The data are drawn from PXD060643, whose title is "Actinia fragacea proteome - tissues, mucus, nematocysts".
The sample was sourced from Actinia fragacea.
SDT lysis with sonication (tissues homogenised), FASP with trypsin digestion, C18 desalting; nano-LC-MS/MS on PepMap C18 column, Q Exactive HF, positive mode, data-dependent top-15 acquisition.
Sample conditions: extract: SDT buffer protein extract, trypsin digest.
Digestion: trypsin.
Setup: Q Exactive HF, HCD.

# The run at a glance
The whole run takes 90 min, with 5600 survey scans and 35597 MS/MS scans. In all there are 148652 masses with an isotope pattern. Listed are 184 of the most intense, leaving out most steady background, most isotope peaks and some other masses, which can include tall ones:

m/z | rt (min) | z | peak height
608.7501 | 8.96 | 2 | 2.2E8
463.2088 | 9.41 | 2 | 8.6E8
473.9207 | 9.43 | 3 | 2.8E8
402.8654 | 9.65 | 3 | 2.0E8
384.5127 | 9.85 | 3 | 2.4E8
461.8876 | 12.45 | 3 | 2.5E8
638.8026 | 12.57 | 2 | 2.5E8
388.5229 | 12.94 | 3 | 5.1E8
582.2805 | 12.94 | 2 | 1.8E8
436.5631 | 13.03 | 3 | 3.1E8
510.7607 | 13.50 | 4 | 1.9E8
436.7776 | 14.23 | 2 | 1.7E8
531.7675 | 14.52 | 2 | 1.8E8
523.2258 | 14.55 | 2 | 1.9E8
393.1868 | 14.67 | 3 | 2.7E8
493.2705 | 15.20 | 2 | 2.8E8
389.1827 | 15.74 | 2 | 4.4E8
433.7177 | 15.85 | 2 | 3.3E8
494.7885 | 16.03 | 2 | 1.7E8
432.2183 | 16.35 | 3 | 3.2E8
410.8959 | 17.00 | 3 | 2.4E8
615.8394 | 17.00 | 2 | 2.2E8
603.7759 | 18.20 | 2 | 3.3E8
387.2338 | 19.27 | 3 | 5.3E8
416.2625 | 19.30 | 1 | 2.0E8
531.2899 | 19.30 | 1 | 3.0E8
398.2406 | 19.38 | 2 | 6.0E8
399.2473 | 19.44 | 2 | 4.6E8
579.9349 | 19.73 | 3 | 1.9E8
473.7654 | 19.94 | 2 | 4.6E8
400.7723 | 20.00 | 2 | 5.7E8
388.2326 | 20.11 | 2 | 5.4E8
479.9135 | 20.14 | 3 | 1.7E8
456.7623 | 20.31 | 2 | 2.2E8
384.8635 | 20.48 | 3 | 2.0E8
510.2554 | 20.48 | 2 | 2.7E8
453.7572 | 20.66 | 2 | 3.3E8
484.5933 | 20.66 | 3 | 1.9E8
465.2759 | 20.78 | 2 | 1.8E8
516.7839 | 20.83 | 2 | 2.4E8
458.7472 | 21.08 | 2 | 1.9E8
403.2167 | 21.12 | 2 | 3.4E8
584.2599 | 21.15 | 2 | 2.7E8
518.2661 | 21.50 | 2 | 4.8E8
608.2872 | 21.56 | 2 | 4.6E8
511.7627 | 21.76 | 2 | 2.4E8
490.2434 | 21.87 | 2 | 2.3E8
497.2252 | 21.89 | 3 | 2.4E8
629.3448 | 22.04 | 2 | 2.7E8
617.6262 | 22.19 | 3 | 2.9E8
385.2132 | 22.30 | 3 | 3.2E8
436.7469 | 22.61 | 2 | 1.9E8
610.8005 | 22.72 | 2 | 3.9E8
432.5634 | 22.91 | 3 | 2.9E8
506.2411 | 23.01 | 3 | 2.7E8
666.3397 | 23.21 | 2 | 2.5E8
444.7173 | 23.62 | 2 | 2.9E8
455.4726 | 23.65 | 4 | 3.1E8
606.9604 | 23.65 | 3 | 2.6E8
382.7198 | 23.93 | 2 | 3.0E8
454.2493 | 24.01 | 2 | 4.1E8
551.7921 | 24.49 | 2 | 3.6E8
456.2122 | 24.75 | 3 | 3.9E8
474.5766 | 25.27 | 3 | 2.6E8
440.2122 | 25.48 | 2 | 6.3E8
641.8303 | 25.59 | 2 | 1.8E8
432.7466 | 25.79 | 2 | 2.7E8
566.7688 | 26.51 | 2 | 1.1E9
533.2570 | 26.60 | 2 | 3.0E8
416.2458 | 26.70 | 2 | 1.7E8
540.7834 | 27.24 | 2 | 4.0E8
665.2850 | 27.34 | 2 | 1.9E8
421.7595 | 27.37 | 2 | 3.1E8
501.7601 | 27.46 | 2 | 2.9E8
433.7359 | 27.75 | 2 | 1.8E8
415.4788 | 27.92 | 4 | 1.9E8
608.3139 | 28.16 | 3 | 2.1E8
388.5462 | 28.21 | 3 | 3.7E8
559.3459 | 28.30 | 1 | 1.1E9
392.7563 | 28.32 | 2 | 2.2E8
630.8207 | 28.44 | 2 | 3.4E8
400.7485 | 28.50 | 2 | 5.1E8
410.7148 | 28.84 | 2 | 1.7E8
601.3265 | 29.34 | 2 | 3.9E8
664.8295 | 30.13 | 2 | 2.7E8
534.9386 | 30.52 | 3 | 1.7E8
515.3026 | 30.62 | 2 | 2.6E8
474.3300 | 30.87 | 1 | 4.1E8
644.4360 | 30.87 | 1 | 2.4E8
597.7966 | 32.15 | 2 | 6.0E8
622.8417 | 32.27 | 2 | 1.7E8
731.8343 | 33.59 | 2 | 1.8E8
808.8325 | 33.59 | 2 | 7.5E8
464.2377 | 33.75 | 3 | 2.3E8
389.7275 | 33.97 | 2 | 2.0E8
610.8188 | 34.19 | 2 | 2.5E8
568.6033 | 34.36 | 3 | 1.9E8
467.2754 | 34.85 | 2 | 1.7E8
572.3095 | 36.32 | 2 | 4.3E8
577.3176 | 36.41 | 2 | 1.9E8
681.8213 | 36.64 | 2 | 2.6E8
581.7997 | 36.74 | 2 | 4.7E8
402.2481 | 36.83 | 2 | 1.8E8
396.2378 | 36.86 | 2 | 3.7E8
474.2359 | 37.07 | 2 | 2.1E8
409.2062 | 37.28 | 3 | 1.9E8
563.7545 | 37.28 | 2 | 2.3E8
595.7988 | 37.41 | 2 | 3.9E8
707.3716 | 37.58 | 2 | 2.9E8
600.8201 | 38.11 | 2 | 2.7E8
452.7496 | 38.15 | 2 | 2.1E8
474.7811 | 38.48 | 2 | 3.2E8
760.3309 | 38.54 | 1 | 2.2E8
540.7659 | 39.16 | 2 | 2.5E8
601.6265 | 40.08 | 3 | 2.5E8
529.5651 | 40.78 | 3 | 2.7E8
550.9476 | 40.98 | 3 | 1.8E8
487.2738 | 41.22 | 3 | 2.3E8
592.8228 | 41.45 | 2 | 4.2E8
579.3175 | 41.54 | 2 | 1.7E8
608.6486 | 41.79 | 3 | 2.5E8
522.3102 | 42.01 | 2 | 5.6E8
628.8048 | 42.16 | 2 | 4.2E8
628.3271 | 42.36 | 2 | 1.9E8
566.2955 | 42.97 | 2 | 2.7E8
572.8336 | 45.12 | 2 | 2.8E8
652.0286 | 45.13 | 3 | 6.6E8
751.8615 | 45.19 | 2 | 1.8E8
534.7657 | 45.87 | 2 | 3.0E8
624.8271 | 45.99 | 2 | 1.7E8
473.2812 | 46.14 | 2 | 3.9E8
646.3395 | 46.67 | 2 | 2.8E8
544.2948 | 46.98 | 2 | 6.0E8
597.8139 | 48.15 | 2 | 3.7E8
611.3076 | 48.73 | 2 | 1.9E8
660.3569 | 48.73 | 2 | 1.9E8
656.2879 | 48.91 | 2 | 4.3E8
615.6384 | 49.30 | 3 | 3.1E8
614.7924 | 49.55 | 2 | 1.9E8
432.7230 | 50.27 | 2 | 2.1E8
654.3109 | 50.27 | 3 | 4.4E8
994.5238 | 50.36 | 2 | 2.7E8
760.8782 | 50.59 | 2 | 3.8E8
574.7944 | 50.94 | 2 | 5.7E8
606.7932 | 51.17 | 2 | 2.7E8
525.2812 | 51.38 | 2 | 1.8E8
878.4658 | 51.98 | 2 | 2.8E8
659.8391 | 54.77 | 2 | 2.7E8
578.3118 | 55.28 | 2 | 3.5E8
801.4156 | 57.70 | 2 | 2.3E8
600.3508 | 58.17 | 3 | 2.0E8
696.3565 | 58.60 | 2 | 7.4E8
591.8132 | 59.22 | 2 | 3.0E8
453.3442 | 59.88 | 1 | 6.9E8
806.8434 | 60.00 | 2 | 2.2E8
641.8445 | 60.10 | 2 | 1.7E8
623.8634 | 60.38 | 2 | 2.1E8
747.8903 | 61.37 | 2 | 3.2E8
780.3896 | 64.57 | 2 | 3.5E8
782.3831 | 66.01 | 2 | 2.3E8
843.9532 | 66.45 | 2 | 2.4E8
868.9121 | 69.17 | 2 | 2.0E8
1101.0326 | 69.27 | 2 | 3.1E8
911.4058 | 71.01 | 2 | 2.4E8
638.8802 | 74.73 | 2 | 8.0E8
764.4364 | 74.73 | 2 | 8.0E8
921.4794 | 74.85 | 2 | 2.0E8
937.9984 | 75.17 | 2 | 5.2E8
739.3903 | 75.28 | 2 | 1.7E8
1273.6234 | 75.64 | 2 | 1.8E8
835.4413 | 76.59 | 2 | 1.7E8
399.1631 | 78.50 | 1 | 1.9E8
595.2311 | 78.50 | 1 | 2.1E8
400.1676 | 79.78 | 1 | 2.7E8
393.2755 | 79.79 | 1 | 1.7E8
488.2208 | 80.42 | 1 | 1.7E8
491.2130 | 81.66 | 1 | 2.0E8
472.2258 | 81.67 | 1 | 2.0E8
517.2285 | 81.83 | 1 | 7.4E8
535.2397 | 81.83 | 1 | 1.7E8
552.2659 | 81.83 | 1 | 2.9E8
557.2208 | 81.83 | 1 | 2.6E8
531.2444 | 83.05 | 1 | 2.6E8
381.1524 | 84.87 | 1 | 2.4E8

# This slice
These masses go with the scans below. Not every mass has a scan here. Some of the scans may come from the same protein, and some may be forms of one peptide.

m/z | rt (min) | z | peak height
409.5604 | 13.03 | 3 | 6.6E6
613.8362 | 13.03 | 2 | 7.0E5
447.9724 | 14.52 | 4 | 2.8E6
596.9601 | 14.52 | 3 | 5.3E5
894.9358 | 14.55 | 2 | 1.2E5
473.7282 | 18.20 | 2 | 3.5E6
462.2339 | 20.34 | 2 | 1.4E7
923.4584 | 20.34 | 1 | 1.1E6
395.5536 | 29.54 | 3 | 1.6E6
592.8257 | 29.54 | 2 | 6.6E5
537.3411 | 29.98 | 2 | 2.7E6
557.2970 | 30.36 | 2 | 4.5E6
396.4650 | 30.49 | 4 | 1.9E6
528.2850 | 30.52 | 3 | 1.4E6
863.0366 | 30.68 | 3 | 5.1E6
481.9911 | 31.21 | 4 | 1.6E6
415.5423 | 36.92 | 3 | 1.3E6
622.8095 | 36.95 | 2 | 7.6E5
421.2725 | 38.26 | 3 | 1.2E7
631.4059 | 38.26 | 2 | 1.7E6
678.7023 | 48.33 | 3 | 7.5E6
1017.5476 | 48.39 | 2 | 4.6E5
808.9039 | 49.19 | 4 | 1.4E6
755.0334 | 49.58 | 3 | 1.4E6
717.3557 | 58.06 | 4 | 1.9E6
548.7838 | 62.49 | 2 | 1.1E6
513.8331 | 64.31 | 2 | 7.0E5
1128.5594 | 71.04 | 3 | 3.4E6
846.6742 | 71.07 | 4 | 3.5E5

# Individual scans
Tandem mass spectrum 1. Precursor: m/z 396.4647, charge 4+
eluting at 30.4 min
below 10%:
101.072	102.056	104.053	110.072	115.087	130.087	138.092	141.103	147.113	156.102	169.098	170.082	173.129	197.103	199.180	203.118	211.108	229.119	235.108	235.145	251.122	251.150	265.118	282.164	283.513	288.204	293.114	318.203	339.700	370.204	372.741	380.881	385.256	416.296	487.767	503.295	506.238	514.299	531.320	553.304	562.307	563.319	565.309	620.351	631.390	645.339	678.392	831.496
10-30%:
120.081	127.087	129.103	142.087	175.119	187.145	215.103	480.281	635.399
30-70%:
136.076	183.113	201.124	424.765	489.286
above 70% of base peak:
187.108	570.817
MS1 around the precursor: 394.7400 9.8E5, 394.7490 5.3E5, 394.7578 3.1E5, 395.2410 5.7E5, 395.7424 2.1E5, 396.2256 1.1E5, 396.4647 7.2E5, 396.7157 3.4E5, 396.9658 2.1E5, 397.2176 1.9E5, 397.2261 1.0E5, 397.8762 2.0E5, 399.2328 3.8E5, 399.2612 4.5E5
Peak annotations:
- a2, 187.108
- y9++, 570.817
- imm Y, 136.076
- y8++, 489.286
- VE-CO internal, 201.124
- y7++, 424.765
- y1, 175.119
- y5, 635.399
- y8-H2O++, 480.281
- b2, 215.103
- imm E, 102.056
- y2, 288.204
- y10++, 620.351
- imm H, 110.072
- YE-CO internal, 265.118
- VE internal, 229.119
- y9+++, 380.881
- y9-NH3++, 562.307
- YE internal, 293.114
- y7+++, 283.513
- VE-H2O internal, 211.108
- IH internal, 251.150
- y5++, 318.203
- y7-NH3, 831.496
- YEGR internal, 506.238
Interpretation: DVEVYEGRPIHIR
Confidence: almost certain
Source protein: Ankyrin-3-like (LOC116290152, A0A6P8H994, Actinia tenebrosa)

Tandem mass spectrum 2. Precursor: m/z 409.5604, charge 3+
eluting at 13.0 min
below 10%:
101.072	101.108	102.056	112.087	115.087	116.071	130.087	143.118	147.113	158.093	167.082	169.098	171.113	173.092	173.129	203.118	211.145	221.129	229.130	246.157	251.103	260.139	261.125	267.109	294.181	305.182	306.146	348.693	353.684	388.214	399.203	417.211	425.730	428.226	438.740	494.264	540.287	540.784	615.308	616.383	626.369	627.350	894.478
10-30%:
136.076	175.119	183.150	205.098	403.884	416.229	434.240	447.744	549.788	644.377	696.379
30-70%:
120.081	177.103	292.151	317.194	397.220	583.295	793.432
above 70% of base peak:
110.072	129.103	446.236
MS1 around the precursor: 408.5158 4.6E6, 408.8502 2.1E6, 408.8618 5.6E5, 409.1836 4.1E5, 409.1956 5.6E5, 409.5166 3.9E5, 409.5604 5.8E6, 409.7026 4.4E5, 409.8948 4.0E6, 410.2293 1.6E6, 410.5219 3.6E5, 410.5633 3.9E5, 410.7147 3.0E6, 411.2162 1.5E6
Peak annotations:
- imm H, 110.072
- y4, 446.236
- y7, 793.432
- y5++, 292.151
- y5, 583.295
- y7++, 397.220
- imm F, 120.081
- y3, 317.194
- GF-CO internal, 177.103
- GF internal, 205.098
- y1, 175.119
- y8++, 447.744
- y6, 696.379
- b6, 644.377
- b4, 434.240
- y10++, 549.788
- prec-NH3+++, 403.884
- PL-CO internal, 183.150
- b4-H2O, 416.229
- GFT internal, 306.146
- y8, 894.478
- b4-NH3, 417.211
- imm E, 102.056
- y8-H2O++, 438.740
- y6++, 348.693
- b2-NH3, 169.098
- y4-H2O, 428.226
- a6, 616.383
- PL internal, 211.145
- HE internal, 267.109
- y10-H2O++, 540.784
- y1-NH3, 158.093
- b6-NH3, 627.350
- y2, 246.157
- b6-H2O, 626.369
- y7-H2O++, 388.214
- y2-NH3, 229.130
- imm R-NH3, 112.087
- a1, 101.108
Interpretation: KGFTPLHEAAR
Confidence: almost certain
Source protein: Ankyrin-3-like (LOC116290152, A0A6P8H994, Actinia tenebrosa)

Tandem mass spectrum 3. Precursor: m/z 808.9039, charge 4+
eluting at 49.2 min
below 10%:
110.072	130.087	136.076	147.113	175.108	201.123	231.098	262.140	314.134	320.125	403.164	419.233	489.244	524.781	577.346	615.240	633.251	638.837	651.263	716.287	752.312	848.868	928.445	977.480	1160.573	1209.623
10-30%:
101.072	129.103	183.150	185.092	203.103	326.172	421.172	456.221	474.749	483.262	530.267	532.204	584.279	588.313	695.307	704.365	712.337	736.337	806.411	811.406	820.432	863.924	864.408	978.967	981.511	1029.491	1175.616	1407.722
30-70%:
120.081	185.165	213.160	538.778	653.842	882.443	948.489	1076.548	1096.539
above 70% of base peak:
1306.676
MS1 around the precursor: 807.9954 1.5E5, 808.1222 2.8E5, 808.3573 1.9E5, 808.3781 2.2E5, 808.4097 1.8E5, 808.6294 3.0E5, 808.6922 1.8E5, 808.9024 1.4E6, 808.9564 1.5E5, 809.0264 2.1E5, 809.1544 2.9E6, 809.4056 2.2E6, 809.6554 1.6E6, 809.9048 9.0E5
Peak annotations:
- y12, 1306.676
- b10, 1076.548
- b10++, 538.778
- y12++, 653.842
- y8, 882.443
- b9, 948.489
- a2, 185.165
- y10, 1096.539
- b2, 213.160
- imm F, 120.081
- y7, 811.406
- b11, 1175.616
- imm Q, 101.072
- y13++, 704.365
- PID internal, 326.172
- y6, 712.337
- y13, 1407.722
- b8, 820.432
- y9, 981.511
- TT internal, 203.103
- TT-H2O internal, 185.092
- y4, 456.221
- b9++, 474.749
- y16++, 863.924
- y19++, 1029.491
- b11++, 588.313
- DGFT internal, 421.172
- y5, 584.279
- b10-NH3++, 530.267
- y15++, 806.411
- y6-NH3, 695.307
- y1-H2O, 129.103
- y18++, 978.967
- y17++, 928.445
- imm H, 110.072
- b12++, 638.837
- DGF internal, 320.125
- TE internal, 231.098
- y11, 1209.623
- TT-CO internal, 175.108
- y2, 262.140
- b5, 577.346
- y1, 147.113
- y1-NH3, 130.087
- VT internal, 201.123
Interpretation: VLLNHGGEQQVTTEDGFTPIDVAVQQGHDK
Confidence: almost certain
Source protein: Ankyrin-3-like (LOC116290152, A0A6P8H994, Actinia tenebrosa)

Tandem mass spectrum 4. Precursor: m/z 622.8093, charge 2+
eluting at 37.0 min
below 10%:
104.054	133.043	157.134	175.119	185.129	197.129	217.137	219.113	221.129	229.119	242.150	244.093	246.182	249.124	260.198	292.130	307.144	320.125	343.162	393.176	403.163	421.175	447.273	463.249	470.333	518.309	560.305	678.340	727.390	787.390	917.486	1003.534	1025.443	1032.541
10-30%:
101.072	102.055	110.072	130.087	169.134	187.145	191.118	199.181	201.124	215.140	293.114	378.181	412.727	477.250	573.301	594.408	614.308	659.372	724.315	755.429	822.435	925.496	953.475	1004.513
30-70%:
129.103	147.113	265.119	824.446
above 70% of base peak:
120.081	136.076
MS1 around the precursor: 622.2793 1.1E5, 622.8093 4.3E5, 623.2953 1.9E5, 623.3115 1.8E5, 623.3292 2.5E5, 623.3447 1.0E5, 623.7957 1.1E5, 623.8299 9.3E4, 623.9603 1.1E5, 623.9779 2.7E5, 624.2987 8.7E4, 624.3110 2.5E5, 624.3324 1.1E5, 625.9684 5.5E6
Peak annotations:
- imm F, 120.081
- y7, 824.446
- y1-H2O, 129.103
- y1, 147.113
- y1-NH3, 130.087
- y5, 614.308
- imm H, 110.072
- y7++, 412.727
- y3, 378.181
- y8, 925.496
- y4, 477.250
- a3, 292.130
- b3, 320.125
- y2, 307.144
- b4, 421.175
- b4-H2O, 403.163
- PLHV internal, 447.273
- y8++, 463.249
- imm C(cam), 133.043
- a4, 393.176
- y6, 727.390
- PLHVAC[+57.0215] internal, 678.340
- PLHVA internal, 518.309
Interpretation: N[+0.9840]GFTPLHVAC[+57.0215]K
Confidence: almost certain
Source protein: Ankyrin-3-like (LOC116290152, A0A6P8H994, Actinia tenebrosa)

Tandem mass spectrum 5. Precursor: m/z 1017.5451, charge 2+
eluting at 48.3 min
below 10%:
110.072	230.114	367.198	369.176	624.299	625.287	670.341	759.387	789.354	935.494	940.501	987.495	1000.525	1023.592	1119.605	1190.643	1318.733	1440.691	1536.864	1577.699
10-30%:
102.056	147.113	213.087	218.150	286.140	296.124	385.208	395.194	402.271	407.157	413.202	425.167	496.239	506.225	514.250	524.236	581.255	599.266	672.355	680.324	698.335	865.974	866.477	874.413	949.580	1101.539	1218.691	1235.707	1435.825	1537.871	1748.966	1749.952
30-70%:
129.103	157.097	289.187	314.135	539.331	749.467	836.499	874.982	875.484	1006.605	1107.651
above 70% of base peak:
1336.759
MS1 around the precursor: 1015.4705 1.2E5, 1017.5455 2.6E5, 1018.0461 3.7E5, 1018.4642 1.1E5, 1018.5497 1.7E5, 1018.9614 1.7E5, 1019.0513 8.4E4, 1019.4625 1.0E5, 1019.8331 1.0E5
Peak annotations:
- y13, 1336.759
- y17++ M+1, 875.484
- y10, 1006.605
- a2, 129.103
- y11, 1107.651
- y8, 836.499
- y17++, 874.982
- b2, 157.097
- y7, 749.467
- PDT internal, 314.135
- y3, 289.187
- y5, 539.331
- PDT-H2O internal, 296.124
- y12, 1235.707
- PDTV internal, 413.202
- y14, 1435.825
- y12-NH3, 1218.691
- b7, 698.335
- y17-H2O++ M+1, 866.477
- PD internal, 213.087
- y4, 402.271
- y1, 147.113
- b3, 286.140
- b7-H2O, 680.324
- y17, 1748.966
- PDTVT internal, 514.250
- imm E, 102.056
- y2, 218.150
- y17-H2O++, 865.974
- b6, 599.266
- y9, 949.580
- b6-H2O, 581.255
- y15 M+1, 1537.871
- a7, 670.341
- y15, 1536.864
- TQ internal, 230.114
- b19-H2O++, 935.494
- imm H, 110.072
Interpretation: GVEPDTVTQTGISPLHLAAK
Confidence: almost certain
Source protein: Ankyrin-3-like (LOC116290152, A0A6P8H994, Actinia tenebrosa)

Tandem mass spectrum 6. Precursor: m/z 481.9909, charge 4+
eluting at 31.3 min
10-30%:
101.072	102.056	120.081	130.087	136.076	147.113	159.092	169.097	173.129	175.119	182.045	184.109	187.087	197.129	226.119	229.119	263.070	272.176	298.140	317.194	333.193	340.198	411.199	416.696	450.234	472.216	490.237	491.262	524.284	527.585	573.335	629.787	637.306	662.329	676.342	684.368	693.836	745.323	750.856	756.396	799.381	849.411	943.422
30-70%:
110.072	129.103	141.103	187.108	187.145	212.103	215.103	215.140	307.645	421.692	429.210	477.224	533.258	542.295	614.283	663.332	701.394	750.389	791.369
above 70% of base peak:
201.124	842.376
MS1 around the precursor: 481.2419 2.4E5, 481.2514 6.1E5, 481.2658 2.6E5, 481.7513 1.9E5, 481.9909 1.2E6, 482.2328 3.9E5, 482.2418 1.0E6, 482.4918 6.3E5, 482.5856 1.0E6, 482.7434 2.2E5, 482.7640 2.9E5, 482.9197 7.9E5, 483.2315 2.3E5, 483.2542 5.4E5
Peak annotations:
- y7, 842.376
- y7++, 421.692
- y5, 614.283
- y14+++, 533.258
- y4, 477.224
- b2, 215.103
- y5++, 307.645
- imm H, 110.072
- a2, 187.108
- y1, 175.119
- y8, 943.422
- y12++, 693.836
- y6, 745.323
- y8++, 472.216
- y11++, 629.787
- y3, 317.194
- y14++, 799.381
- y13++, 750.856
- PNK internal, 340.198
Interpretation: VDIPNKDSLTPMHC[+57.0215]AAR
Confidence: almost certain
Source protein: Ankyrin-3-like (LOC116290152, A0A6P8H994, Actinia tenebrosa)

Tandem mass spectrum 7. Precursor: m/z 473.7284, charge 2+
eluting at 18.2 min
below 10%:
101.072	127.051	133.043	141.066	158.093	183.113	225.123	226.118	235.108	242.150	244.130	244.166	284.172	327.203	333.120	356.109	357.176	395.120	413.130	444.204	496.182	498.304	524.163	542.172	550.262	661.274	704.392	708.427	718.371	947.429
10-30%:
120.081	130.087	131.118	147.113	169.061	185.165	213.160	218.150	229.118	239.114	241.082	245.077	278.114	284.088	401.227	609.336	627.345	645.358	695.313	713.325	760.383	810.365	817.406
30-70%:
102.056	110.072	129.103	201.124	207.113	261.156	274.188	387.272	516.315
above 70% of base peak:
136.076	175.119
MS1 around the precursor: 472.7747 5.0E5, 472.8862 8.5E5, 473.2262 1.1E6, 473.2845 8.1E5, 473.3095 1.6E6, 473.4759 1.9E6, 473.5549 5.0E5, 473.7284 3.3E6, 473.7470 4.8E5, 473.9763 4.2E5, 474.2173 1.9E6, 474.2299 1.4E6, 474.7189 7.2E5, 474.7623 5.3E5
Peak annotations:
- y1, 175.119
- y3, 387.272
- y4, 516.315
- y2, 274.188
- a1, 102.056
- y5-H2O, 627.345
- y5, 645.358
- b2-H2O, 169.061
- b3-H2O, 284.088
- y7, 817.406
- y6, 760.383
- b4-H2O, 413.130
- y4-H2O, 498.304
- b5-H2O, 542.172
- y1-NH3, 158.093
Interpretation: EGDEELVR
Confidence: almost certain
Source protein: Ankyrin-3-like (LOC116290152, A0A6P8H994, Actinia tenebrosa)

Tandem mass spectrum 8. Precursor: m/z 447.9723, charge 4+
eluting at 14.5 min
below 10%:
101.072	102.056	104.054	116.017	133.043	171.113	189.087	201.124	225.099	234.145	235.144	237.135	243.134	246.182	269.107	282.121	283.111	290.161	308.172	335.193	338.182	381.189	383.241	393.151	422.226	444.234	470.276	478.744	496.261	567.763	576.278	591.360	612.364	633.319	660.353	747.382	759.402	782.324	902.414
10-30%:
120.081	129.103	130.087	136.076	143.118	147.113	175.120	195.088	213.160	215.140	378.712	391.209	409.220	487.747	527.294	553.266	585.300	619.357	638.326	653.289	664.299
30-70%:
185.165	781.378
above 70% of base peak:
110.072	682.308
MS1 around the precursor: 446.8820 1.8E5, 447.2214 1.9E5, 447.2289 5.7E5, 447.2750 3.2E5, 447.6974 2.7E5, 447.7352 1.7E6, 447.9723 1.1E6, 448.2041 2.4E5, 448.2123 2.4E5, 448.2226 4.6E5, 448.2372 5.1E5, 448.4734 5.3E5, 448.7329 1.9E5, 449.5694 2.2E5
Peak annotations:
- imm H, 110.072
- y1-H2O, 129.103
- b7++, 378.712
- y1, 147.113
- b4, 409.220
- b6, 619.357
- y5, 527.294
- b2, 195.088
- LT internal, 215.140
- y1-NH3, 130.087
- GL-CO internal, 143.118
- b4-H2O, 391.209
- y6-NH3, 638.326
- b9++, 487.747
- GSH internal, 282.121
- imm M, 104.054
- b3, 308.172
- imm Q, 101.072
- imm C(cam), 133.043
- b8++, 444.234
- y2, 246.182
- SH internal, 225.099
- b3-H2O, 290.161
- b9-H2O++, 478.744
- y3, 383.241
- y4, 470.276
- GSHV internal, 381.189
- b10++, 567.763
- HM internal, 269.107
- HV internal, 237.135
- y8, 902.414
- GL internal, 171.113
- a6, 591.360
Interpretation: HGLTPLHMSC[+57.0215]QGSHVK
Confidence: almost certain
Source protein: Ankyrin-3-like (LOC116290152, A0A6P8H994, Actinia tenebrosa)
Looks chimeric with: IVEMSTSK [z=2] - b2 213.160, y2 234.145, y3 335.193, y4 422.226, y5 553.266, y6 682.308, y7 781.378

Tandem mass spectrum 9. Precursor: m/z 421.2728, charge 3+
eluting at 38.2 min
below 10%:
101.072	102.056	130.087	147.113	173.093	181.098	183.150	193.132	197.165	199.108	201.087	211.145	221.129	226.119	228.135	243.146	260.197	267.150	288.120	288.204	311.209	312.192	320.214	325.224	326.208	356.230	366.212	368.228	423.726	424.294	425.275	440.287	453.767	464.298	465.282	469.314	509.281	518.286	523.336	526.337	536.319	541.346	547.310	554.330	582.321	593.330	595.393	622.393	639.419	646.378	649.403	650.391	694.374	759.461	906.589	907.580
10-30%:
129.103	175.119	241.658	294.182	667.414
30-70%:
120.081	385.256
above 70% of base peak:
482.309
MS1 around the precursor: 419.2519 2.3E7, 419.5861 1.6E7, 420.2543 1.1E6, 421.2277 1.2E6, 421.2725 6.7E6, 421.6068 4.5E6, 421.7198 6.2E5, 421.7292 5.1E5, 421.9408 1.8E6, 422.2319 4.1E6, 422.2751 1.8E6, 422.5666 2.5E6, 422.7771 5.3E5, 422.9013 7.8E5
Peak annotations:
- y4, 482.309
- y3, 385.256
- y4++, 241.658
- b6, 667.414
- y1, 175.119
- PTL-H2O internal, 294.182
- PTL internal, 312.192
- y4-NH3, 465.282
- y5, 595.393
- KPTL internal, 440.287
- b5, 554.330
- b6-H2O, 649.403
- y3-NH3, 368.228
- PTLL internal, 425.275
- y4-H2O, 464.298
- PT internal, 199.108
- PT-H2O internal, 181.098
- b2, 228.135
- LP-CO internal, 183.150
- b6-NH3, 650.391
- b3, 356.230
- LP internal, 211.145
- b5-H2O, 536.319
- a6, 639.419
- a5, 526.337
- y2, 288.204
- NK internal, 243.146
- y3++, 193.132
Interpretation: LNKPTLLPPIR
Confidence: almost certain
Source protein: Ankyrin-3-like (LOC116290152, A0A6P8H994, Actinia tenebrosa)

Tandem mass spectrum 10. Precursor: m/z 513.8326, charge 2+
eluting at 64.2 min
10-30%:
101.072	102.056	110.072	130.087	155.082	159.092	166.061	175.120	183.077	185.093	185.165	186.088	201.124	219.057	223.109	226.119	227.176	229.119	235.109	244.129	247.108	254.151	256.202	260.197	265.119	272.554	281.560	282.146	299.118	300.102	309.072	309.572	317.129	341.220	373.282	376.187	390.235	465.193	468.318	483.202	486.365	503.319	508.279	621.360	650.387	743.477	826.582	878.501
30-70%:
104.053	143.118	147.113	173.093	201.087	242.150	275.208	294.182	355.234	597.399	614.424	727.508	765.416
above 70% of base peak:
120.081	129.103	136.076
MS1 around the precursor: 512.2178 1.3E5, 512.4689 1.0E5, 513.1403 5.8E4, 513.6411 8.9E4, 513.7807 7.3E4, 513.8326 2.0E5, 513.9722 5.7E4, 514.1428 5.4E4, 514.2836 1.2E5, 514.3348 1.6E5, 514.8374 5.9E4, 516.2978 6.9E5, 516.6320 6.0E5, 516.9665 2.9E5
Peak annotations:
- y1-H2O, 129.103
- y1, 147.113
- y6, 727.508
- b2, 201.087
- IQL internal, 355.234
- a2, 173.093
- y5, 614.424
- y5-NH3, 597.399
- y1-NH3, 130.087
- y4, 486.365
- y2, 260.197
- a1, 102.056
- b2-H2O, 183.077
- IQLL internal, 468.318
- imm Q, 101.072
- y3, 373.282
- y7, 826.582
- b3-H2O, 282.146
- VIQ internal, 341.220
Interpretation: EAVIQLLLK
Confidence: almost certain
Source protein: Ankyrin-3-like (LOC116290152, A0A6P8H994, Actinia tenebrosa)

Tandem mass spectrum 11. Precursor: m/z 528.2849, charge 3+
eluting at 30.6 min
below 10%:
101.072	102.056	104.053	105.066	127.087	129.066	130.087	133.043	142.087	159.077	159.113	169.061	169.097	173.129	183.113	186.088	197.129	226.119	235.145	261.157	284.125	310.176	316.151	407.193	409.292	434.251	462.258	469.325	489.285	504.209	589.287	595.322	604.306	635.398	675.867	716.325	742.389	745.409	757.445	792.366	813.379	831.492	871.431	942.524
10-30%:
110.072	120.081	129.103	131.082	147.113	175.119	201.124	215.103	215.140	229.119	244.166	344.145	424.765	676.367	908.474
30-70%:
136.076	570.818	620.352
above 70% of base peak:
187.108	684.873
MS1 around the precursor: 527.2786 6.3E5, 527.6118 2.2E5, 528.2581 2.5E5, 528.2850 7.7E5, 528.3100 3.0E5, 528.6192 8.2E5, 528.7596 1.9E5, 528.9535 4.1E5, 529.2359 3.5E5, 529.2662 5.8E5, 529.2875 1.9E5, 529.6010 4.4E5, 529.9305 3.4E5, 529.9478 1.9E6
Same neutral mass as scan 1, at another charge and at about the same time. Shared peaks include scan 1's b2, y1, y5, y7++, y8++, y9++ and y10++.
Peak annotations:
- a2, 187.108
- y11++, 684.873
- imm Y, 136.076
- y9++, 570.818
- y10++, 620.352
- b2, 215.103
- y1, 175.119
- VE-CO internal, 201.124
- y7++, 424.765
- y11-H2O++ M+1, 676.367
- imm H, 110.072
- b3, 344.145
- VE internal, 229.119
- y11-H2O++, 675.867
- y5, 635.398
- imm E, 102.056
- y8++, 489.285
- a3, 316.151
- y7-NH3, 831.492
Interpretation: DVEVYEGRPIHIR
Confidence: almost certain
Source protein: Ankyrin-3-like (LOC116290152, A0A6P8H994, Actinia tenebrosa)

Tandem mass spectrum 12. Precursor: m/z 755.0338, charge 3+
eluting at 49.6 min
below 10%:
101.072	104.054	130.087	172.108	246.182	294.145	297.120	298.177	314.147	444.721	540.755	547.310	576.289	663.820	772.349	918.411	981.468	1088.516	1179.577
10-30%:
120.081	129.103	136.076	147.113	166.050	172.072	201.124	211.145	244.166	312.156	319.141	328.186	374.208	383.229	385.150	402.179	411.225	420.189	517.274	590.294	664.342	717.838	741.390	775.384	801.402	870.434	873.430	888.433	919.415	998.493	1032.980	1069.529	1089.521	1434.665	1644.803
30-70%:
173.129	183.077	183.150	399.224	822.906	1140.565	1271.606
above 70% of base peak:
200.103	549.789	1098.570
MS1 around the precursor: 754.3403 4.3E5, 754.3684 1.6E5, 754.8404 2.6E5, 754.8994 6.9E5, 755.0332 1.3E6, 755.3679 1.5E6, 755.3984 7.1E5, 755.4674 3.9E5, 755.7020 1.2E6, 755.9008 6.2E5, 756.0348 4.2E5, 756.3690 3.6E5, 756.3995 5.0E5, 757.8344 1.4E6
Peak annotations:
- b2, 200.103
- y15++, 822.906
- b2-NH3, 183.077
- y11, 1140.565
- y12, 1271.606
- PL-CO internal, 183.150
- y3++, 173.129
- y1, 147.113
- y10, 1069.529
- PL internal, 211.145
- imm F, 120.081
- NGF internal, 319.141
- y15, 1644.803
- y1-H2O, 129.103
- imm Y, 136.076
- y13, 1434.665
- PLY internal, 374.208
- y7, 741.390
- y8, 870.434
- y16++, 873.430
- y9, 998.493
- NG internal, 172.072
- NGFT internal, 420.189
- y13++, 717.838
- MAAQ internal, 402.179
- PLYMA internal, 576.289
- y1-NH3, 130.087
- b3, 314.147
- imm Q, 101.072
- y5, 547.310
- y2, 246.182
- y9-NH3, 981.468
- a2, 172.108
- b3-NH3, 297.120
- imm M, 104.054
Interpretation: AQNGFTPLYMAAQEGHSDVVK
Confidence: almost certain
Source protein: Ankyrin-3-like (LOC116290152, A0A6P8H994, Actinia tenebrosa)

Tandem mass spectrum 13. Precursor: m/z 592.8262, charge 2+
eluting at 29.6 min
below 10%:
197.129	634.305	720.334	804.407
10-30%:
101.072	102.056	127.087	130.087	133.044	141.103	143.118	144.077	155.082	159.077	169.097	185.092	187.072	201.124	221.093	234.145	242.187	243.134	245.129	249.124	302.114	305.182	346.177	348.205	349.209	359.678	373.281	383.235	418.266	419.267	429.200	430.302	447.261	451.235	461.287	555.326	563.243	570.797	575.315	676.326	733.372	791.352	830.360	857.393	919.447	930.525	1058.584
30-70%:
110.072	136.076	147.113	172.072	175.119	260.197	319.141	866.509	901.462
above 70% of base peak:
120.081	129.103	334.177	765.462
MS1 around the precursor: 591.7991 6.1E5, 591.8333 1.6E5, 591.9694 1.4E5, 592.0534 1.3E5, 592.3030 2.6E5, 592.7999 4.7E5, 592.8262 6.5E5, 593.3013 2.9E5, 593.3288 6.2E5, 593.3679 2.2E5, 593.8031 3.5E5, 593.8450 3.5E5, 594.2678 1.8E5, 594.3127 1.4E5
Peak annotations:
- y1-H2O, 129.103
- y7, 765.462
- imm F, 120.081
- y1, 147.113
- b2, 172.072
- b3, 319.141
- imm H, 110.072
- y8, 866.509
- y1-NH3, 130.087
- y5, 555.326
- y3, 305.182
- y2, 234.145
- PLH internal, 348.205
- y7++, 383.235
- a2, 144.077
- b3-NH3, 302.114
- FTP internal, 346.177
- PLHI internal, 461.287
- y4, 418.266
Interpretation: NGFTPLHIASK
Confidence: almost certain
Source protein: Ankyrin-3-like (LOC116290152, A0A6P8H994, Actinia tenebrosa)

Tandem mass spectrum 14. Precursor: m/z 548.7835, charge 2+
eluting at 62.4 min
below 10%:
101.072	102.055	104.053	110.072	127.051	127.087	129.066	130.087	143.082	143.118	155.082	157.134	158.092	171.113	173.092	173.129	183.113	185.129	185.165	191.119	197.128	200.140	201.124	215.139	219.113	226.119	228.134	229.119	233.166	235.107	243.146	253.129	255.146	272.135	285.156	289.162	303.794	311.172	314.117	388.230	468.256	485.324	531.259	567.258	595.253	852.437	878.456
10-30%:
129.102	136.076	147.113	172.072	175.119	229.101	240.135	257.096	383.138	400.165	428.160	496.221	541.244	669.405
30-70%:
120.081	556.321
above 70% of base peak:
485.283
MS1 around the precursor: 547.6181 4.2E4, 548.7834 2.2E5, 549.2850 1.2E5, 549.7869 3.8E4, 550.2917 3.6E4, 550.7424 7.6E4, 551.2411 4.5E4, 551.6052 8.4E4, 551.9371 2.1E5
Peak annotations:
- y4, 485.283
- y5, 556.321
- b5, 541.244
- GN internal, 172.072
- b4, 428.160
- a2, 229.101
- y1, 175.119
- y6, 669.405
- b2, 257.096
- a4, 400.165
- b3, 314.117
- y4-NH3, 468.256
- PV internal, 197.128
- y2-NH3, 272.135
- PVN internal, 311.172
- NL-CO internal, 200.140
- LG-CO internal, 143.118
- y2, 289.162
- NL internal, 228.134
- b6-NH3, 595.253
- LA internal, 185.129
- LG internal, 171.113
- LA-CO internal, 157.134
- y3, 388.230
- LGN internal, 285.156
- y1-NH3, 158.092
Interpretation: C[+39.9949]LGNLAPVNR
Confidence: more likely than not
Source protein: Ankyrin-3-like (LOC116290152, A0A6P8H994, Actinia tenebrosa), if the peptide is right

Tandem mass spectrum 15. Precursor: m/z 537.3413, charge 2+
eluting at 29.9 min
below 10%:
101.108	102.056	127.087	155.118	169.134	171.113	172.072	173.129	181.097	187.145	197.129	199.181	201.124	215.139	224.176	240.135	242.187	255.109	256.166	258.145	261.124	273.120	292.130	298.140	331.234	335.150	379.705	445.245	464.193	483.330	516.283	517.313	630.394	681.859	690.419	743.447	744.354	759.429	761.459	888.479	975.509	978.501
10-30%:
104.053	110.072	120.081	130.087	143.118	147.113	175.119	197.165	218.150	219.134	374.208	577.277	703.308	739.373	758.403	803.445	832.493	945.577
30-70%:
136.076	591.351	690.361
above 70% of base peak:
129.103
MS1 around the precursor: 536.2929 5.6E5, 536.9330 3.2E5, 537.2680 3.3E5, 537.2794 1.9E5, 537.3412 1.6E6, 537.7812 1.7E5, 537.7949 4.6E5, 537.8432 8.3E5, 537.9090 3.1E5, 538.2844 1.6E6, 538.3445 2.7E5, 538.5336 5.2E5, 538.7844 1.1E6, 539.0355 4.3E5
Peak annotations:
- y1-H2O, 129.103
- imm Y, 136.076
- y5, 591.351
- y8, 832.493
- y1, 147.113
- y2, 218.150
- y1-NH3, 130.087
- y9, 945.577
- PYL internal, 374.208
- PYLA internal, 445.245
- a1, 101.108
- y2-NH3, 201.124
- y3, 331.234
- y7, 761.459
- b5, 483.330
- b7, 743.447
- b2, 242.187
- LAA internal, 256.166
- b2-H2O, 224.176
- y6, 690.419
Interpretation: KLAAVPYLAK
Confidence: almost certain
Source protein: Ankyrin-3-like (LOC116290152, A0A6P8H994, Actinia tenebrosa)

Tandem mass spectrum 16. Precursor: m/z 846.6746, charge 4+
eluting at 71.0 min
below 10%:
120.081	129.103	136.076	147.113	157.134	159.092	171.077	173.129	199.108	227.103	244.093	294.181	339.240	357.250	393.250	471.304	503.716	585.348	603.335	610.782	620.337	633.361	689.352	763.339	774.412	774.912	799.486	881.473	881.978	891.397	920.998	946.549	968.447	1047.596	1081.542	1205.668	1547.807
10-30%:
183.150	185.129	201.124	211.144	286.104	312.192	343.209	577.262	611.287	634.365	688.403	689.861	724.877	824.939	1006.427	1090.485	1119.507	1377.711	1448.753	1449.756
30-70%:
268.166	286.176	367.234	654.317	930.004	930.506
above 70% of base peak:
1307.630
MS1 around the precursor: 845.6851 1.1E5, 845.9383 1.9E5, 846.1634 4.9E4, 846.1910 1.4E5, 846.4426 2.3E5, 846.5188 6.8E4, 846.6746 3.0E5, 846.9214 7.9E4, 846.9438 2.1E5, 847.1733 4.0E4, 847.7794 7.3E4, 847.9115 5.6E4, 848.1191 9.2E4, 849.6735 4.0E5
Peak annotations:
- b8, 1006.427
- y14++, 724.877
- y13, 1377.711
- y3, 343.209
- b5, 577.262
- y14 M+1, 1449.756
- b9, 1119.507
- y14, 1448.753
- TPL internal, 312.192
- y9, 1047.596
- imm F, 120.081
- y13++, 689.352
- y7, 799.486
- imm Y, 136.076
- y8, 946.549
- y5, 585.348
- y11, 1205.668
- TPL-H2O internal, 294.181
- b7, 891.397
- imm W, 159.092
- y11++, 603.335
- b6, 763.339
- y4, 471.304
- AGD internal, 244.093
- b2, 199.108
Interpretation: TPSYQWQDITDSTPLTTAGDSATFTINKPAR
Confidence: highly likely
Source protein: Ankyrin-3-like (LOC116290152, A0A6P8H994, Actinia tenebrosa)
Looks chimeric with: ALTVPELTQQMFDAK [z=2] - y1 147.113, b2 185.129, b3 286.176, y5 611.287, y8 968.447, y9 1081.542, y11 1307.630

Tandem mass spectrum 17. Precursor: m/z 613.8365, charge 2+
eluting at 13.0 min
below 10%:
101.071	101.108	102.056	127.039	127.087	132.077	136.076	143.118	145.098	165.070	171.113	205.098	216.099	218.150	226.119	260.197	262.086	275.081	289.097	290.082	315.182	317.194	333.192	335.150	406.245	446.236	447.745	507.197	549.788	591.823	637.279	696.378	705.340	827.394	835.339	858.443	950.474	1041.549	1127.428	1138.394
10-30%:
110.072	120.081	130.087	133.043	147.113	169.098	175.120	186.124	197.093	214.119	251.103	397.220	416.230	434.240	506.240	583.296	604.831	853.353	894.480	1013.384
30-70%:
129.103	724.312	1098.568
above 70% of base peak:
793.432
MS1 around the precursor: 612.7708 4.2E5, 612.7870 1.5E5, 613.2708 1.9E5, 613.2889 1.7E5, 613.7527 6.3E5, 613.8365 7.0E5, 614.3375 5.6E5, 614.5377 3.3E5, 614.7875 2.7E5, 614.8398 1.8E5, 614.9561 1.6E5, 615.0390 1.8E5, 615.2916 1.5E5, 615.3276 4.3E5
Same neutral mass as scan 2, in a different charge state and at about the same time. The peaks in common include scan 2's y4, y5, y6, y7, y7++, y8, y8++ and y10++.
Peak annotations:
- y7, 793.432
- y10, 1098.568
- b4-H2O, 416.230
- y8, 894.480
- imm H, 110.072
- y7++, 397.220
- y1, 175.120
- prec-H2O++, 604.831
- b2-NH3, 169.098
- y5, 583.296
- b2, 186.124
- b4, 434.240
- imm F, 120.081
- y9, 1041.549
- y3, 317.194
- y10++, 549.788
- b3, 333.192
- y4, 446.236
- b3-H2O, 315.182
- y8++, 447.745
- a1, 101.108
- y6, 696.378
- GF internal, 205.098
- a4, 406.245
- imm E, 102.056
Interpretation: KGFTPLHEAAR
Confidence: almost certain
Source protein: Ankyrin-3-like (LOC116290152, A0A6P8H994, Actinia tenebrosa)

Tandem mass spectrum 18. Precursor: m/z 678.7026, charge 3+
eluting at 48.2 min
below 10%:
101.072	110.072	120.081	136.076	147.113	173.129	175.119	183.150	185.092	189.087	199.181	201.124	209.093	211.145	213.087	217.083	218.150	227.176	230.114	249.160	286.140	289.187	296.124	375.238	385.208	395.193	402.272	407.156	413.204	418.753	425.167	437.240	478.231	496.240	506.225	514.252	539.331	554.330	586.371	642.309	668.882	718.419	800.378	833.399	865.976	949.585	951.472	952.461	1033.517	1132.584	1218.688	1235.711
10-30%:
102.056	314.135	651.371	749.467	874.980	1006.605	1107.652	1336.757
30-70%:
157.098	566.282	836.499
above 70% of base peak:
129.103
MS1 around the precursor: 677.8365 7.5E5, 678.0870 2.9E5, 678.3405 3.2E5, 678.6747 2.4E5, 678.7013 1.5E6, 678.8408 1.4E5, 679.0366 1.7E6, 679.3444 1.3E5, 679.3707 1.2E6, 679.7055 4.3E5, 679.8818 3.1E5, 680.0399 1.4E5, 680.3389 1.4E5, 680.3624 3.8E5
The same neutral mass as scan 5, at another charge and at about the same time. Shared peaks include that scan's y7, y8, y9, y10, y11, y12, y13 and y17++.
Peak annotations:
- a2, 129.103
- b2, 157.098
- y8, 836.499
- y7, 749.467
- y11, 1107.652
- imm E, 102.056
- y10, 1006.605
- PDT internal, 314.135
- y13, 1336.757
- y17++, 874.980
- y5, 539.331
- PD internal, 213.087
- b3, 286.140
- y8++, 418.753
- TQ internal, 230.114
- y1, 147.113
- y13++, 668.882
- y3, 289.187
- PDTV internal, 413.204
- y4, 402.272
- PDT-H2O internal, 296.124
- y2-NH3, 201.124
- y9, 949.585
- y7++, 375.238
- imm Q, 101.072
- y2, 218.150
- y12-NH3, 1218.688
- SP internal, 185.092
- PL internal, 211.145
- PDTVTQ internal, 642.309
- y12, 1235.711
- DT-CO internal, 189.087
- PL-CO internal, 183.150
- DT internal, 217.083
- y17-H2O++, 865.976
- imm H, 110.072
- y14++, 718.419
- PDTVT internal, 514.252
- y11++, 554.330
Interpretation: GVEPDTVTQTGISPLHLAAK
Confidence: almost certain
Source protein: Ankyrin-3-like (LOC116290152, A0A6P8H994, Actinia tenebrosa)

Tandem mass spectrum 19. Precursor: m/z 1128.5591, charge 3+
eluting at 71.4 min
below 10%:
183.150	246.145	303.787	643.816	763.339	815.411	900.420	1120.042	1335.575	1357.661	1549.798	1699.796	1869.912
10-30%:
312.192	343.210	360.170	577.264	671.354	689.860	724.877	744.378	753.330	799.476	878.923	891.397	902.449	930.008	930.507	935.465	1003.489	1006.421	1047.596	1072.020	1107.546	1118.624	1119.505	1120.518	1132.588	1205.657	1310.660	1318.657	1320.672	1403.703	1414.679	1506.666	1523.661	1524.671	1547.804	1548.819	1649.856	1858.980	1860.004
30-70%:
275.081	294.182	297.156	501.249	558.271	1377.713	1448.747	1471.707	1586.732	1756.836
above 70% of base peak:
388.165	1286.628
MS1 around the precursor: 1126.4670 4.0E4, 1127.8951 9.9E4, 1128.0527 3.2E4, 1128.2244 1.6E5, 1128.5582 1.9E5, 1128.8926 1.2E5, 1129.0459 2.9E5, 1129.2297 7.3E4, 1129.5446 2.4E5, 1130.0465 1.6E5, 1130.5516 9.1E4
The same neutral mass as scan 16, in a different charge state and at about the same time. Shared peaks include that scan's b9, y3, y7, y9, y11, y13, y14 and y14++.
Peak annotations:
- TPL-H2O internal, 294.182
- y13, 1377.713
- y14, 1448.747
- b9 M+1, 1120.518
- y3, 343.210
- y11, 1205.657
- b9, 1119.505
- b5, 577.264
- y9, 1047.596
- b8, 1006.421
- b13 M+1, 1524.671
- y12, 1320.672
- TPL internal, 312.192
- y7, 799.476
- y14++, 724.877
- y10, 1118.624
- b13, 1523.661
- b7, 891.397
- b6, 763.339
- y15, 1549.798
- b11, 1335.575
Interpretation: TPSYQWQDITDSTPLTTAGDSATFTINKPAR
Confidence: almost certain
Source protein: Ankyrin-3-like (LOC116290152, A0A6P8H994, Actinia tenebrosa)

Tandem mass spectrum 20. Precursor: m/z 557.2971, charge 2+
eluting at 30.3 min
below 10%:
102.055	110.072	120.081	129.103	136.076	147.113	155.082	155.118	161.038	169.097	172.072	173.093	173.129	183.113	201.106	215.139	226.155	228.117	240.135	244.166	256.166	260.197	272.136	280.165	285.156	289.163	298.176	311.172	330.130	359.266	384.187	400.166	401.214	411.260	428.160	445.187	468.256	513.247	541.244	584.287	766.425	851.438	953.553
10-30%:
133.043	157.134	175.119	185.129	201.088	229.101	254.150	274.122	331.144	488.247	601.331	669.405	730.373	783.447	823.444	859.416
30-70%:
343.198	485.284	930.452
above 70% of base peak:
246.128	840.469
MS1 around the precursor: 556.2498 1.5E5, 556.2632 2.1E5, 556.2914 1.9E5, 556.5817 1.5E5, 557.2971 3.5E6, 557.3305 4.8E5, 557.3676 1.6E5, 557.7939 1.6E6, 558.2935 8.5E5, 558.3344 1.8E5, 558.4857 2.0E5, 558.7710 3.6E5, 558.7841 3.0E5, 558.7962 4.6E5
Peak annotations:
- a2, 246.128
- y8, 840.469
- y4, 485.284
- LA-CO internal, 157.134
- LA internal, 185.129
- y6, 669.405
- b2, 274.122
- a1, 133.043
- y7, 783.447
- y1, 175.119
- b3, 331.144
- y8-NH3, 823.444
- y4-NH3, 468.256
- b4, 445.187
- LGN internal, 285.156
- b4-NH3, 428.160
- y9, 953.553
- b5-NH3, 541.244
- GN internal, 172.072
- PVN internal, 311.172
- y2-NH3, 272.136
- y2, 289.163
- AP internal, 169.097
- y7-NH3, 766.425
Interpretation: C[+57.0215]LGNLAPVNR
Confidence: almost certain
Source protein: Ankyrin-3-like (LOC116290152, A0A6P8H994, Actinia tenebrosa)

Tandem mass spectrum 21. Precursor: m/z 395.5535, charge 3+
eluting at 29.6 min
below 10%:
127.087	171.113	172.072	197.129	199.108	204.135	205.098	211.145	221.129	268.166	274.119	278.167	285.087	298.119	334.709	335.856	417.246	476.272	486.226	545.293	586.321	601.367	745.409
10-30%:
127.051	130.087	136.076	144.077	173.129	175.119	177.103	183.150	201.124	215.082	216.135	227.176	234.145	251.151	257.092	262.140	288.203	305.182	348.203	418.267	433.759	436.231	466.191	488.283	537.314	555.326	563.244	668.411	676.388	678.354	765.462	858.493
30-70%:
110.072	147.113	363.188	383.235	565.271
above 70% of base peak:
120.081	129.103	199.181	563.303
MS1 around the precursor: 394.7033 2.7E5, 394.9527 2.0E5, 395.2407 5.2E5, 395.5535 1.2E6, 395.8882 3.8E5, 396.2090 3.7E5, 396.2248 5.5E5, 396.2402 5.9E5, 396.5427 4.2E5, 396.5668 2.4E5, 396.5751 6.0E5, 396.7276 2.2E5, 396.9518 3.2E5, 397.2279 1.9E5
The same neutral mass as scan 13, in a different charge state and at about the same time. The peaks in common include that scan's b2, y1, y2, y3, y4, y5, y7 and y7++.
Peak annotations:
- y1-H2O, 129.103
- imm F, 120.081
- y7++, 383.235
- y1, 147.113
- imm H, 110.072
- y5, 555.326
- y1-NH3, 130.087
- y4-NH3++, 201.124
- y7, 765.462
- y4, 418.267
- y8++, 433.759
- y3, 305.182
- y2, 234.145
- y2-H2O, 216.135
- y6, 668.411
- y5-H2O, 537.314
- PLH internal, 348.203
- a2, 144.077
- y5++, 278.167
- b2, 172.072
- y6++, 334.709
Interpretation: NGFTPLHIASK
Confidence: almost certain
Source protein: Ankyrin-3-like (LOC116290152, A0A6P8H994, Actinia tenebrosa)

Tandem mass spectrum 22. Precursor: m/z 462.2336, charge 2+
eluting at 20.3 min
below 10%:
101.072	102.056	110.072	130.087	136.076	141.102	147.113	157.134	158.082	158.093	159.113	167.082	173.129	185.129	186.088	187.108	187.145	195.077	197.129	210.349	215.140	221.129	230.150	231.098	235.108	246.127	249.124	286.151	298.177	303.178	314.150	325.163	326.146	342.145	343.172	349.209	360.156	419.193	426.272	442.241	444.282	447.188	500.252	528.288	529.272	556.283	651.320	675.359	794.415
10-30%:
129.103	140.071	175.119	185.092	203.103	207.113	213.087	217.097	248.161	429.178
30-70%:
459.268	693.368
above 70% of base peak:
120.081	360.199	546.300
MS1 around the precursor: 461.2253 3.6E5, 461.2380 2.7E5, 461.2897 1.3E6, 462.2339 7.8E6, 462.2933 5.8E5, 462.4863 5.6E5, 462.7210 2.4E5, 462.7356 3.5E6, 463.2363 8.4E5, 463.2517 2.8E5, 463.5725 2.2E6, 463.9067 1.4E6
Peak annotations:
- imm F, 120.081
- y3, 360.199
- y5, 546.300
- y6, 693.368
- y4, 459.268
- y1, 175.119
- b2-H2O, 213.087
- a2, 203.103
- FS-CO internal, 207.113
- FS-H2O internal, 217.097
- b2, 231.098
- y3-NH3, 343.172
- TF-CO internal, 221.129
- FS internal, 235.108
- b4-H2O, 447.188
- b3-H2O, 360.156
- a1, 102.056
- SV-CO internal, 159.113
- y7, 794.415
- GQ internal, 186.088
- y2, 303.178
- y6-H2O, 675.359
- y5-H2O, 528.288
- SV internal, 187.108
- y5-NH3, 529.272
- y4-NH3, 442.241
- y2-NH3, 286.151
- imm Q, 101.072
- y1-NH3, 158.093
- TF internal, 249.124
Interpretation: ETFSVGQR
Confidence: almost certain
Source protein: Ankyrin-3-like (LOC116290152, A0A6P8H994, Actinia tenebrosa)

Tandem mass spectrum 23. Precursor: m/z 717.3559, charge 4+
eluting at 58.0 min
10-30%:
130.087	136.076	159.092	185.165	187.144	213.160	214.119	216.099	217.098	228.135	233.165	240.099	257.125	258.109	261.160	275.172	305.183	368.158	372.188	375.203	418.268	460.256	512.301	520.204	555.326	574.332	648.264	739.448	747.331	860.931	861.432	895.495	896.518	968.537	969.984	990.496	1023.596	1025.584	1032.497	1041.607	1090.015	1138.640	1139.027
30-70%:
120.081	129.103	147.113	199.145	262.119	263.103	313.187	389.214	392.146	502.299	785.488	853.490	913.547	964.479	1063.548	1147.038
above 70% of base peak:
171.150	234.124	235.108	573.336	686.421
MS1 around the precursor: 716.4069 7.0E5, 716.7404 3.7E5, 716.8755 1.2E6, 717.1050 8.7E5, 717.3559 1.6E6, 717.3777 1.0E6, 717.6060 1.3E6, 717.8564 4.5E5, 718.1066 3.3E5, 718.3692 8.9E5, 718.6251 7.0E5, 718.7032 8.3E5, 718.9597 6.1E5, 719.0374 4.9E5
Peak annotations:
- a2, 171.150
- b5, 573.336
- imm F, 120.081
- b3, 313.187
- b2, 199.145
- y1, 147.113
- y8, 853.490
- y22++, 1147.038
- y1-H2O, 129.103
- NFL internal, 375.203
- y16++, 861.432
- y5, 555.326
- y21++, 1090.015
- y10, 1023.596
- y10++, 512.301
- y20++, 1032.497
- y7, 739.448
- y3, 305.183
- y1-NH3, 130.087
- y4, 418.268
- b4, 460.256
Interpretation: VVNFLNDGGDIHTC[+57.0215]NAN[+0.9840]GLNALHLSAK via the M+1 peak
Confidence: highly likely
Source protein: Ankyrin-3-like (LOC116290152, A0A6P8H994, Actinia tenebrosa)

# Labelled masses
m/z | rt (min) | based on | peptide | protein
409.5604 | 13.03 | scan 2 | KGFTPLHEAAR | Ankyrin-3-like (A0A6P8H994)
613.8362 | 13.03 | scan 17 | KGFTPLHEAAR | Ankyrin-3-like (A0A6P8H994)
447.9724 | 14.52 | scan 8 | HGLTPLHMSC[+57.0215]QGSHVK | Ankyrin-3-like (A0A6P8H994)
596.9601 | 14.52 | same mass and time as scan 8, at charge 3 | HGLTPLHMSC[+57.0215]QGSHVK | Ankyrin-3-like (A0A6P8H994)
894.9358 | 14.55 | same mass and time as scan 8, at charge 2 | HGLTPLHMSC[+57.0215]QGSHVK | Ankyrin-3-like (A0A6P8H994)
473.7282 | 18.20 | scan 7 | EGDEELVR | Ankyrin-3-like (A0A6P8H994)
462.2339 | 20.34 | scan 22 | ETFSVGQR | Ankyrin-3-like (A0A6P8H994)
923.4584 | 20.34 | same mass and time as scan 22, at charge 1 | ETFSVGQR | Ankyrin-3-like (A0A6P8H994)
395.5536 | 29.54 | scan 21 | NGFTPLHIASK | Ankyrin-3-like (A0A6P8H994)
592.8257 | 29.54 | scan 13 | NGFTPLHIASK | Ankyrin-3-like (A0A6P8H994)
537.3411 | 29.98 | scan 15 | KLAAVPYLAK | Ankyrin-3-like (A0A6P8H994)
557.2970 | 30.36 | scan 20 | C[+57.0215]LGNLAPVNR | Ankyrin-3-like (A0A6P8H994)
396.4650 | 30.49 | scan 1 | DVEVYEGRPIHIR | Ankyrin-3-like (A0A6P8H994)
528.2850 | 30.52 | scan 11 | DVEVYEGRPIHIR | Ankyrin-3-like (A0A6P8H994)
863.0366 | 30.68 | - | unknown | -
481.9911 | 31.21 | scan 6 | VDIPNKDSLTPMHC[+57.0215]AAR | Ankyrin-3-like (A0A6P8H994)
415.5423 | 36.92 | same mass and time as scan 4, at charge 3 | N[+0.9840]GFTPLHVAC[+57.0215]K | Ankyrin-3-like (A0A6P8H994)
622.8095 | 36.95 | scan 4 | N[+0.9840]GFTPLHVAC[+57.0215]K | Ankyrin-3-like (A0A6P8H994)
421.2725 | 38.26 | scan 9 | LNKPTLLPPIR | Ankyrin-3-like (A0A6P8H994)
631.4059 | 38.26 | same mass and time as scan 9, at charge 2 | LNKPTLLPPIR | Ankyrin-3-like (A0A6P8H994)
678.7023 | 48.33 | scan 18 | GVEPDTVTQTGISPLHLAAK | Ankyrin-3-like (A0A6P8H994)
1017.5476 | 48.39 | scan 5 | GVEPDTVTQTGISPLHLAAK | Ankyrin-3-like (A0A6P8H994)
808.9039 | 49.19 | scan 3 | VLLNHGGEQQVTTEDGFTPIDVAVQQGHDK | Ankyrin-3-like (A0A6P8H994)
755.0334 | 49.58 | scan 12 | AQNGFTPLYMAAQEGHSDVVK | Ankyrin-3-like (A0A6P8H994)
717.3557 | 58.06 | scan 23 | VVNFLNDGGDIHTC[+57.0215]NAN[+0.9840]GLNALHLSAK via the M+1 peak | Ankyrin-3-like (A0A6P8H994)
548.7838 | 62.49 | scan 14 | C[+39.9949]LGNLAPVNR (uncertain) | Ankyrin-3-like (A0A6P8H994), if the peptide is right
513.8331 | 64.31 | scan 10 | EAVIQLLLK | Ankyrin-3-like (A0A6P8H994)
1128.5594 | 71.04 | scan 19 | TPSYQWQDITDSTPLTTAGDSATFTINKPAR | Ankyrin-3-like (A0A6P8H994)
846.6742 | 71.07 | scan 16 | TPSYQWQDITDSTPLTTAGDSATFTINKPAR | Ankyrin-3-like (A0A6P8H994)

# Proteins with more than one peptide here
- Scans 1, 2, 3, 4, 5, 6, 7, 8, 9, 10, 11, 12, 13, 15, 16, 17, 18, 19, 20, 21, 22 and 23: 17 peptides of Ankyrin-3-like (LOC116290152, A0A6P8H994, Actinia tenebrosa). These scans cover residues 28-54, 108-158, 264-280, 303-318, 369-379, 383-391, 512-519, 534-544, 600-610, 624-643, 998-1008, 1109-1116, 1217-1247, 1269-1278 and 1322-1344 of its 1627 residues. Scan 14 may belong here too.